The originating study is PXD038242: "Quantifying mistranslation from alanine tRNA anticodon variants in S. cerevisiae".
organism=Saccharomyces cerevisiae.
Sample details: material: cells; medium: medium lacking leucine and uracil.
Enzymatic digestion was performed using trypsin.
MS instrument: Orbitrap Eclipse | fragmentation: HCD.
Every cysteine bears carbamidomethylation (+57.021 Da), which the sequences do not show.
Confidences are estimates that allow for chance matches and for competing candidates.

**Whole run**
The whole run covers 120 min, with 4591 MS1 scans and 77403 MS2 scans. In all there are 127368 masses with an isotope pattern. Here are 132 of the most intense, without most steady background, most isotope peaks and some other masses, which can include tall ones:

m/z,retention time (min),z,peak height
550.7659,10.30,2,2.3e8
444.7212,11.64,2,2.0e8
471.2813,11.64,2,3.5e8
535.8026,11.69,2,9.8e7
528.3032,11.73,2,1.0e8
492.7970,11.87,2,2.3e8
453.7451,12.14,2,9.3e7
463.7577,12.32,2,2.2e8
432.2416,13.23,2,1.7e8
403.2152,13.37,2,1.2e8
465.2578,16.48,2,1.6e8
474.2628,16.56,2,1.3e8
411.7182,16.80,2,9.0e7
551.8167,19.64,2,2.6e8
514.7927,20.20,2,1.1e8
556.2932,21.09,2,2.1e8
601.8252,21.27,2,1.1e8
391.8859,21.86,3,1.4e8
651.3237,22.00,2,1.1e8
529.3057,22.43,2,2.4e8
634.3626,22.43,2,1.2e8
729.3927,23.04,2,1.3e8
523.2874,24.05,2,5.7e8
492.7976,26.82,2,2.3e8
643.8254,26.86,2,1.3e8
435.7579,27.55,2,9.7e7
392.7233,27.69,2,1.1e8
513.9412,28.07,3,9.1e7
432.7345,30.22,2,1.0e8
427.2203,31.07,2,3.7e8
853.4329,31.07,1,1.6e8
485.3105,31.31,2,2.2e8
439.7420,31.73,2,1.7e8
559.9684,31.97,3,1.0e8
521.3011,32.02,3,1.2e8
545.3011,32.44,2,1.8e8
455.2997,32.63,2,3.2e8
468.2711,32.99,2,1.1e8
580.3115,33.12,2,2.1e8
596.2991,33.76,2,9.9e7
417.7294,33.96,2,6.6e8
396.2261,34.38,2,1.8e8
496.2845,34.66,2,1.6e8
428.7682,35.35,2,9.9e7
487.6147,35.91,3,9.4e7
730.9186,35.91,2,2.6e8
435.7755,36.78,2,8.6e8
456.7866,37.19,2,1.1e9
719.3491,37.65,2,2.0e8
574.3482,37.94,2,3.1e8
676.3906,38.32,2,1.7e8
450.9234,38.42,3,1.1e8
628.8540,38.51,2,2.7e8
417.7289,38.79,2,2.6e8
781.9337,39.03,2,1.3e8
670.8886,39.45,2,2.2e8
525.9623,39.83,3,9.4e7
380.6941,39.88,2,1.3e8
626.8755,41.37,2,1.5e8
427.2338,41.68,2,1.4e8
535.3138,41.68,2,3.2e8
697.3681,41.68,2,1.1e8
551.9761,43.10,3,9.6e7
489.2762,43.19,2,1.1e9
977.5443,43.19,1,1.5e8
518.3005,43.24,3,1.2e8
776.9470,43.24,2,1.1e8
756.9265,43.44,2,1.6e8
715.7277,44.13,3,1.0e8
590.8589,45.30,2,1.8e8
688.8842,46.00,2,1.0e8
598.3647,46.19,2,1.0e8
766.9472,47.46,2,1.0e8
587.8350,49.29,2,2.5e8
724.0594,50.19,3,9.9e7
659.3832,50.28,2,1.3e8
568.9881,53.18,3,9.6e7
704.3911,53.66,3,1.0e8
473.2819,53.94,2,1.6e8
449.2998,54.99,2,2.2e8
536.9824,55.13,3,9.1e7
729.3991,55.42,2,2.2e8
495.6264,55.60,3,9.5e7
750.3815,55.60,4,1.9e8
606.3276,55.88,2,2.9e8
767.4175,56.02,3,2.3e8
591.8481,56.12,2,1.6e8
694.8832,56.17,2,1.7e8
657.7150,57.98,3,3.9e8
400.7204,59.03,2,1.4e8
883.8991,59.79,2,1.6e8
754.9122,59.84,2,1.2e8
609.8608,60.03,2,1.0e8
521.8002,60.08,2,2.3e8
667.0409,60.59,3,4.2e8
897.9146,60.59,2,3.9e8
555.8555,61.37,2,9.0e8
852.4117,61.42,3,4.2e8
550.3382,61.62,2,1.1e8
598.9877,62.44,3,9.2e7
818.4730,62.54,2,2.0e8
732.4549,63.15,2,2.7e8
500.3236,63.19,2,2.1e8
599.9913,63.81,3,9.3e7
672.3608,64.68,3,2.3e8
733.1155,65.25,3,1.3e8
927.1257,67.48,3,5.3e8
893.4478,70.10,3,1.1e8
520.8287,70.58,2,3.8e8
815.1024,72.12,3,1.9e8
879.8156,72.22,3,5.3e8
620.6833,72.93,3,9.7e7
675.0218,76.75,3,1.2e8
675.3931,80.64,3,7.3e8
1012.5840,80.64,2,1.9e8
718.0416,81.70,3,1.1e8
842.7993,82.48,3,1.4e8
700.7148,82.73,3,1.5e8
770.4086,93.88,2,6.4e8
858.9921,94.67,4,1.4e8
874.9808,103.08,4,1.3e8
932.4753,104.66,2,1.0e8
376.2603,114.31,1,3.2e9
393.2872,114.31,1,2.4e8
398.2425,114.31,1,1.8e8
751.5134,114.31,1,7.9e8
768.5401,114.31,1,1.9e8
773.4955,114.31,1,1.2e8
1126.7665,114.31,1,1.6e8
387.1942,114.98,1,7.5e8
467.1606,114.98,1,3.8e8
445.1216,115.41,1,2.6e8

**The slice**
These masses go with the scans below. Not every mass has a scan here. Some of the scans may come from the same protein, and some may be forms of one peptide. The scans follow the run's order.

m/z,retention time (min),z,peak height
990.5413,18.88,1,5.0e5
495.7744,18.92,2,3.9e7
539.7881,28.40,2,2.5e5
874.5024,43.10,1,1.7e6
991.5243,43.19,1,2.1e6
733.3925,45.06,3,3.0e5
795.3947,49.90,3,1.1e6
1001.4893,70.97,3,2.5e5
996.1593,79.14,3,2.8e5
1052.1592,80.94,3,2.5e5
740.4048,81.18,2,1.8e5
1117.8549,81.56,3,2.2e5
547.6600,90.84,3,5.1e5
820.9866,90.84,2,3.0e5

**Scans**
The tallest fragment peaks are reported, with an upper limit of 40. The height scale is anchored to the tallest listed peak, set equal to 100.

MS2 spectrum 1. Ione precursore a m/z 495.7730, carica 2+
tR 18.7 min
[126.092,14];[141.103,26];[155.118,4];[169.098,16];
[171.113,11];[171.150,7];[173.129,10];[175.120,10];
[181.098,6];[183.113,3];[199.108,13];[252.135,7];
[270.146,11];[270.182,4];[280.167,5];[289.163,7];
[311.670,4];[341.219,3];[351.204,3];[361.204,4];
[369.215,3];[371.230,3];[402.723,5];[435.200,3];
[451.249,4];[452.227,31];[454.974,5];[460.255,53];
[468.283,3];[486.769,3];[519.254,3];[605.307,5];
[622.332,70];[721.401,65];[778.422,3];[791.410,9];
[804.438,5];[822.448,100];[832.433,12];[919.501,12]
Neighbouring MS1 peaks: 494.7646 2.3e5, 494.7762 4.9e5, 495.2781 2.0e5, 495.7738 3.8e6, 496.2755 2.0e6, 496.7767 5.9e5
Possible identities:
  APTVK[Acetyl]YNR [very high, 99%]
Source protein: Large ribosomal subunit protein eL13A (RPL13A, Q12690) (or a close relative)
Peak identities:
175.120 → y1
289.163 → y2
452.227 → y3
622.332 → y4
311.670 → y4 2+
721.401 → y5
361.204 → y5 2+
822.448 → y6
919.501 → y7
460.255 → y7 2+
169.098 → b2
270.146 → b3
369.215 → b4
435.200 → y3-NH3
605.307 → y4-NH3
804.438 → y6-H2O
402.723 → y6-H2O 2+
451.249 → y7-H2O 2+
252.135 → b3-H2O
351.204 → b4-H2O
141.103 → a2
341.219 → a4
486.769 → p-H2O 2+
171.113 → int. PT-CO
181.098 → int. PT-H2O
199.108 → int. PT
270.182 → int. VK[Acetyl]
371.230 → int. TVK[Acetyl]
468.283 → int. PTVK[Acetyl]
126.092 → imm. K(ac)-NH3

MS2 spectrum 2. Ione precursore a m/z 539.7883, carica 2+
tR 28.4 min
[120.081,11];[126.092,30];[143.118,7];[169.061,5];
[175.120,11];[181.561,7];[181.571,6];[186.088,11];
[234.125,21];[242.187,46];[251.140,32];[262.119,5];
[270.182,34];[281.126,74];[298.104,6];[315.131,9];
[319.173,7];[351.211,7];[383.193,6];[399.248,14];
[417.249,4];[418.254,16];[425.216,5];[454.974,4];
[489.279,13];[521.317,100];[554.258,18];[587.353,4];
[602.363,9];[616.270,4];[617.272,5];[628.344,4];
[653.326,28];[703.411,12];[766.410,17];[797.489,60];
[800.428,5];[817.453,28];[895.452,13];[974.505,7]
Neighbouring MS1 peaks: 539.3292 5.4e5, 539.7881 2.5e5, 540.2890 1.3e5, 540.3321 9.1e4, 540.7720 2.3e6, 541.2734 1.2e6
Possible identities:
  NFNTIK[Acetyl]GSR [very high, 99%]
Source protein: Outer spore wall protein RRT8 (RRT8, Q08219)
Peak identities:
175.120 → y1
319.173 → y3
489.279 → y4
602.363 → y5
703.411 → y6
817.453 → y7
262.119 → b2
800.428 → y7-NH3
234.125 → a2
120.081 → imm. F
126.092 → imm. K(ac)-NH3
143.118 → imm. K(ac)

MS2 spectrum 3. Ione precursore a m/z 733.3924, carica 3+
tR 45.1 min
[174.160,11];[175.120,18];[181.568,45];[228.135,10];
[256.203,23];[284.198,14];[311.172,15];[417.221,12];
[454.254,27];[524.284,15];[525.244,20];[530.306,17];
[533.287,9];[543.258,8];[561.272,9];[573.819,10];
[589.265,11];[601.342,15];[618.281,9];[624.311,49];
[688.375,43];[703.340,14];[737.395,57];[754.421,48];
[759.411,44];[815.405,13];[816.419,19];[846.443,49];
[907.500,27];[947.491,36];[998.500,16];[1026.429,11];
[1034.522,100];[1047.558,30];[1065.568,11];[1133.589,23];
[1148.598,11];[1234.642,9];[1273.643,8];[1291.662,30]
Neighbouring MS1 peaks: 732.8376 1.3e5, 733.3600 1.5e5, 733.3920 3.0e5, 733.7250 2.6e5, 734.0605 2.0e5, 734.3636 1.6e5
Possible identities:
  HTASGAVIK[Acetyl]GTVSTSASALQNR [very high, 99%]
Source protein: 2-(3-amino-3-carboxypropyl)histidine synthase subunit 2 (DPH2, P32461)
Peak identities:
175.120 → y1
417.221 → y3
530.306 → y4
601.342 → y5
688.375 → y6
759.411 → y7
846.443 → y8
947.491 → y9
1034.522 → y10
1133.589 → y11
1234.642 → y12
1291.662 → y13
525.244 → b6
624.311 → b7
737.395 → b8
907.500 → b9
454.254 → b9 2+
1065.568 → b11
533.287 → b11 2+
1273.643 → y13-H2O
1047.558 → b11-H2O
524.284 → b11-H2O 2+
573.819 → b12-H2O 2+
228.135 → int. K[Acetyl]G
256.203 → int. IK[Acetyl]-CO
284.198 → int. IK[Acetyl]

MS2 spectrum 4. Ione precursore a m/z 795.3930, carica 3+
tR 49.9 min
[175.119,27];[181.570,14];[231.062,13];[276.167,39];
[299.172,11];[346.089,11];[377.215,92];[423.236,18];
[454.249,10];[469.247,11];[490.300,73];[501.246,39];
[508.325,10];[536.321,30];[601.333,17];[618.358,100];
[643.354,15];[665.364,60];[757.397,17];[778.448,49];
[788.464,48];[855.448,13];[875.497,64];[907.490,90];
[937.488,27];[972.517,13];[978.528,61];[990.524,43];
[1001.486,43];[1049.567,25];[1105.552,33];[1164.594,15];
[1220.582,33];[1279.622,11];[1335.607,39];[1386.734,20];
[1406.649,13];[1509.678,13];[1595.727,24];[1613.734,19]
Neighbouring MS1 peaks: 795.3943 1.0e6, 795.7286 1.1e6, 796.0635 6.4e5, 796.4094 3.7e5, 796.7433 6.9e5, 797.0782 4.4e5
Possible identities:
  ALTHLELEAADDDDSK[Acetyl]QLTTR [very high, 99%]
Source protein: 2-(3-amino-3-carboxypropyl)histidine synthase subunit 2 (DPH2, P32461)
Peak identities:
175.119 → y1
276.167 → y2
377.215 → y3
490.300 → y4
618.358 → y5
788.464 → y6
875.497 → y7
990.524 → y8
1105.552 → y9
1220.582 → y10
1335.607 → y11
1406.649 → y12
423.236 → b4
536.321 → b5
665.364 → b6
778.448 → b7
907.490 → b8
454.249 → b8 2+
978.528 → b9
1049.567 → b10
1164.594 → b11
1279.622 → b12
1509.678 → b14
601.333 → y5-NH3
972.517 → y8-H2O
508.325 → a5
231.062 → int. DD
299.172 → int. K[Acetyl]Q
346.089 → int. DDD

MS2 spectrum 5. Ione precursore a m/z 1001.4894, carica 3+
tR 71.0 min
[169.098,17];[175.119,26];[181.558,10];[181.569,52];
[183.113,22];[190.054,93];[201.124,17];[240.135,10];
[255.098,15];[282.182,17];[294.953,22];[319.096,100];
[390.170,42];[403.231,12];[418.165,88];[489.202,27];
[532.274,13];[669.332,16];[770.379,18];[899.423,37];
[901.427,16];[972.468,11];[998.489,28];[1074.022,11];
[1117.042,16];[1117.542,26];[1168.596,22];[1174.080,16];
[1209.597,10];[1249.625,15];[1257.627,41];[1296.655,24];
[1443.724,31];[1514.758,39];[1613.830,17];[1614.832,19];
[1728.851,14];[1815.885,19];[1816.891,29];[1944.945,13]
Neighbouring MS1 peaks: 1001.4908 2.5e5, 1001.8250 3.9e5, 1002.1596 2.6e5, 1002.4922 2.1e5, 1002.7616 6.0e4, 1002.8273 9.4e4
Possible identities:
  [Acetyl]-M[Oxidation]EVAPALSTTQSDVAFQK[Acetyl]VETHEIDR [very high, 99%]
Source protein: 2-(3-amino-3-carboxypropyl)histidine synthase subunit 2 (DPH2, P32461)
Peak identities:
175.119 → y1
403.231 → y3
532.274 → y4
669.332 → y5
899.423 → y7
998.489 → y8
1168.596 → y9
1296.655 → y10
1443.724 → y11
1514.758 → y12
1613.830 → y13
1728.851 → y14
1815.885 → y15
972.468 → y16 2+
1257.627 → y22 2+
190.054 → b1
319.096 → b2
418.165 → b3
489.202 → b4
770.379 → b7
1117.042 → b20 2+
255.098 → b2-CH4SO
390.170 → a3
169.098 → int. AP
183.113 → int. LS-H2O
201.124 → int. LS
240.135 → int. APA
282.182 → int. PAL
1117.542 → b20 2+ 13C
1614.832 → y13 13C
1816.891 → y15 13C

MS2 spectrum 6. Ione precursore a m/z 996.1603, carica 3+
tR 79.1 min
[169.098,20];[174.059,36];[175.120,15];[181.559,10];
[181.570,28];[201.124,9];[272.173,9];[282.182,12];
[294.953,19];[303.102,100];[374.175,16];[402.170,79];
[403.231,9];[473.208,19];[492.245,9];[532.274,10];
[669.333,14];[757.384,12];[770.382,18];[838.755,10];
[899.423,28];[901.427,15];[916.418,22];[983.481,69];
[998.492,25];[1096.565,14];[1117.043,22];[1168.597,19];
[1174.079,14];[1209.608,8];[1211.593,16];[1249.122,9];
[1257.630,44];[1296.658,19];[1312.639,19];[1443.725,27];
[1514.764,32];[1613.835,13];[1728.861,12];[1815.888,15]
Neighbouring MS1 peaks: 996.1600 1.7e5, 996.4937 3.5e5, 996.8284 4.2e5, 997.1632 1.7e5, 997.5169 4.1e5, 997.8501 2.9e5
Compared with scan 5, this peptide measures about 15.99 Da lighter. Shared peaks include scan 5's y9, y10, y11, y12, y13, y14, y15 and y22 2+. Moved by the same mass: scan 5's b2 to 303.102, b3 to 402.170, b4 to 473.208.
Possible identities:
  [Acetyl]-MEVAPALSTTQSDVAFQK[Acetyl]VETHEIDR [very high, 99%]
Source protein: 2-(3-amino-3-carboxypropyl)histidine synthase subunit 2 (DPH2, P32461)
Peak identities:
175.120 → y1
403.231 → y3
532.274 → y4
669.333 → y5
770.382 → y6
899.423 → y7
998.492 → y8
1168.597 → y9
1296.658 → y10
1443.725 → y11
1514.764 → y12
1613.835 → y13
1728.861 → y14
1815.888 → y15
1117.043 → y19 2+
1257.630 → y22 2+
174.059 → b1
303.102 → b2
402.170 → b3
473.208 → b4
1249.122 → y22-NH3 2+
374.175 → a3
169.098 → int. AP
201.124 → int. LS
282.182 → int. PAL

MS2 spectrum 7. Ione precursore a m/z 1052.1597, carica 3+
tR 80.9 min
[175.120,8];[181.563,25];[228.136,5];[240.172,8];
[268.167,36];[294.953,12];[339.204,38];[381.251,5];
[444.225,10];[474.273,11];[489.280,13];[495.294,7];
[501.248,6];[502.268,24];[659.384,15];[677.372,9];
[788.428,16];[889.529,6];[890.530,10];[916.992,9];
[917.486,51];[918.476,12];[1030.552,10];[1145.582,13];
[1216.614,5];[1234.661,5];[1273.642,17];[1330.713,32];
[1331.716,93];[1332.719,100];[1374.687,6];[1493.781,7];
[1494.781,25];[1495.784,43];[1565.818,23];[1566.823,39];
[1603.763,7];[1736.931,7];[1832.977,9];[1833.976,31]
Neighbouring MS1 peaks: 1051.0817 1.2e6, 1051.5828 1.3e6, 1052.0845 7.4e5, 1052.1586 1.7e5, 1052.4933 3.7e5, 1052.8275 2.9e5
Possible identities:
  SWK[Acetyl]GLGSDFDSTEVDNTGADIEEGISGVAR [moderate, 80%]
  [Acetyl]-SWKGLGSDFDSTEVDNTGADIEEGISGVAR [very low, 5%]
Source protein: 2-(3-amino-3-carboxypropyl)histidine synthase subunit 2 (DPH2, P32461)
Peak identities for the leading candidate:
175.120 → y1
489.280 → y5
659.384 → y7
788.428 → y8
1030.552 → y10
1145.582 → y11
1216.614 → y12
1273.642 → y13
1374.687 → y14
1603.763 → y16
444.225 → b3
501.248 → b4
228.136 → int. GLG

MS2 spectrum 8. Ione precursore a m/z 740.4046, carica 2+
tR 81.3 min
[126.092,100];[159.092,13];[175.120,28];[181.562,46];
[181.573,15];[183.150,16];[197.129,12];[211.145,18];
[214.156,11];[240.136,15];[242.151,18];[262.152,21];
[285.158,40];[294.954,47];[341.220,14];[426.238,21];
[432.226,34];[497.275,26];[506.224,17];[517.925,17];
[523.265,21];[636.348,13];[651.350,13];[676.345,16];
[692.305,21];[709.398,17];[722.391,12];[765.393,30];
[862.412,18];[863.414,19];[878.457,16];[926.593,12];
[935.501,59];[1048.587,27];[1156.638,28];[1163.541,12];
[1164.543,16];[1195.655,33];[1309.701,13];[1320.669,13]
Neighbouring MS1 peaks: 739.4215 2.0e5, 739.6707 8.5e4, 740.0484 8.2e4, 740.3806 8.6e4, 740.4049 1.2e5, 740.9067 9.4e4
Possible identities:
  K[Acetyl]NFIK[Acetyl]EIFNSR [high, 90%]
Source protein: Outer spore wall protein RRT8 (RRT8, Q08219)
Peak identities:
175.120 → y1
262.152 → y2
523.265 → y4
636.348 → y5
765.393 → y6
935.501 → y7
1048.587 → y8
1195.655 → y9
1309.701 → y10
285.158 → b2
432.226 → b3
126.092 → imm. K(ac)-NH3

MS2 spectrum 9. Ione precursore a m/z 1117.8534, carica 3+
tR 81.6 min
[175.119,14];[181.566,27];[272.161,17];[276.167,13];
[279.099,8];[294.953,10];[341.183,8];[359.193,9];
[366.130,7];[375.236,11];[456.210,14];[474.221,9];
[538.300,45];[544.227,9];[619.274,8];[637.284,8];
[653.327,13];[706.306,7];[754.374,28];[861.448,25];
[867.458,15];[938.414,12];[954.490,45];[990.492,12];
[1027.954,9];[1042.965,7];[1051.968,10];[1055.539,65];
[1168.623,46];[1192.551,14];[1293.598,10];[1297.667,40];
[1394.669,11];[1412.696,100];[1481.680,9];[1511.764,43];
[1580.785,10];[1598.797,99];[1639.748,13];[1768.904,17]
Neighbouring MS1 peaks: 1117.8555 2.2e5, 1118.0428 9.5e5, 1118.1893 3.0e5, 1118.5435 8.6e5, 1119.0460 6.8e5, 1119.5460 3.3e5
Possible identities:
  DAIDEIEQNLGGQDTISASTTSDEPEFDVVR [high, 90%]
Source protein: 2-(3-amino-3-carboxypropyl)histidine synthase subunit 2 (DPH2, P32461)
Peak identities:
175.119 → y1
861.448 → y7
990.492 → y8
1192.551 → y10
1293.598 → y11
1481.680 → y13
1639.748 → y15
544.227 → b5
272.161 → a3

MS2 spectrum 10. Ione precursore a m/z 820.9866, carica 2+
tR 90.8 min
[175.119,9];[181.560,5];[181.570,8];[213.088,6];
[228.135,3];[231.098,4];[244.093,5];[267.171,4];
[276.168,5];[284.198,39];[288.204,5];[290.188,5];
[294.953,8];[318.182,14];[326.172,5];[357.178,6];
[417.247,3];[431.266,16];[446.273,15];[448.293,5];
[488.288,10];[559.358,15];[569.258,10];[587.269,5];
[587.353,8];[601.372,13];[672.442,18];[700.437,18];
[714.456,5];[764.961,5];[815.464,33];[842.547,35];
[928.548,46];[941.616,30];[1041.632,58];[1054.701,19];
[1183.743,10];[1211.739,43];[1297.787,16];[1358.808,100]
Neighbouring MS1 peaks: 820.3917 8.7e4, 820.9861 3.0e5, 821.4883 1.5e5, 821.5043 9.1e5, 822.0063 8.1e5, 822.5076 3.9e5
Possible identities:
  ETINELVK[Acetyl]LIK[Acetyl]TR [high, 90%]
Source protein: 2-(3-amino-3-carboxypropyl)histidine synthase subunit 2 (DPH2, P32461)
Peak identities:
175.119 → y1
276.168 → y2
446.273 → y3
559.358 → y4
672.442 → y5
842.547 → y6
941.616 → y7
1054.701 → y8
1183.743 → y9
1297.787 → y10
231.098 → b2
587.269 → b5
213.088 → b2-H2O
326.172 → b3-H2O
569.258 → b5-H2O
357.178 → int. INE

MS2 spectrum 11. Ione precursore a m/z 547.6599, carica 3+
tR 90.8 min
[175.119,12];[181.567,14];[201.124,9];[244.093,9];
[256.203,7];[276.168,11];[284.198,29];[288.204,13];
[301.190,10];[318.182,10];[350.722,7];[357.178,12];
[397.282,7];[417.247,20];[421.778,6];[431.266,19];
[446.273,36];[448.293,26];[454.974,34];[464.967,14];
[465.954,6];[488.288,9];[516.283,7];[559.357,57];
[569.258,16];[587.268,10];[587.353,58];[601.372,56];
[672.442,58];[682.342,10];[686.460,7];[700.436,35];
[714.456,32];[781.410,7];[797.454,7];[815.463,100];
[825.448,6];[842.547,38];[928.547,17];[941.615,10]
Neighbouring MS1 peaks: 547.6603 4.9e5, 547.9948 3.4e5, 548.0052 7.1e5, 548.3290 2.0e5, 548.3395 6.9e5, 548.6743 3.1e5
Same neutral mass as scan 10, in a different charge state and at about the same time. Recurring here: that scan's b5, y1, y2, y3, y4, y5, y6 and y7.
Possible identities:
  ETINELVK[Acetyl]LIK[Acetyl]TR [high, 90%]
Source protein: 2-(3-amino-3-carboxypropyl)histidine synthase subunit 2 (DPH2, P32461)
Peak identities:
175.119 → y1
276.168 → y2
446.273 → y3
559.357 → y4
672.442 → y5
842.547 → y6
421.778 → y6 2+
941.615 → y7
587.268 → b5
569.258 → b5-H2O
682.342 → b6-H2O
781.410 → b7-H2O
357.178 → int. INE
397.282 → int. K[Acetyl]LI

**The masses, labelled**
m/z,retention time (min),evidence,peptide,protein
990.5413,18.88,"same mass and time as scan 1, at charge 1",APTVK[Acetyl]YNR,RPL13A (or a close relative)
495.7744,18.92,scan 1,APTVK[Acetyl]YNR,RPL13A (or a close relative)
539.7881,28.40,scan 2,NFNTIK[Acetyl]GSR,RRT8
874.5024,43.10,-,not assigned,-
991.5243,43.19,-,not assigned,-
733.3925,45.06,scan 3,HTASGAVIK[Acetyl]GTVSTSASALQNR,DPH2
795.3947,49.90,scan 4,ALTHLELEAADDDDSK[Acetyl]QLTTR,DPH2
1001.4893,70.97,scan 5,[Acetyl]-M[Oxidation]EVAPALSTTQSDVAFQK[Acetyl]VETHEIDR,DPH2
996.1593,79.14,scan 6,[Acetyl]-MEVAPALSTTQSDVAFQK[Acetyl]VETHEIDR,DPH2
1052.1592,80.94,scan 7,SWK[Acetyl]GLGSDFDSTEVDNTGADIEEGISGVAR (site uncertain),DPH2
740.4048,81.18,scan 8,K[Acetyl]NFIK[Acetyl]EIFNSR,RRT8
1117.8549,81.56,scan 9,DAIDEIEQNLGGQDTISASTTSDEPEFDVVR,DPH2
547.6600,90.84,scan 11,ETINELVK[Acetyl]LIK[Acetyl]TR,DPH2
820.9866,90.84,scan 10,ETINELVK[Acetyl]LIK[Acetyl]TR,DPH2

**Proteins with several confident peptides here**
- Scans 2 and 8: 2 peptides of Outer spore wall protein RRT8 (RRT8, Q08219). These scans cover residues 78-88 and 218-226 of its 342 residues.
- Scans 3, 4, 5, 6, 7, 9, 10 and 11: 6 peptides of 2-(3-amino-3-carboxypropyl)histidine synthase subunit 2 (DPH2, P32461). These scans cover residues 1-26, 319-331, 405-435 and 447-519 of its 534 residues.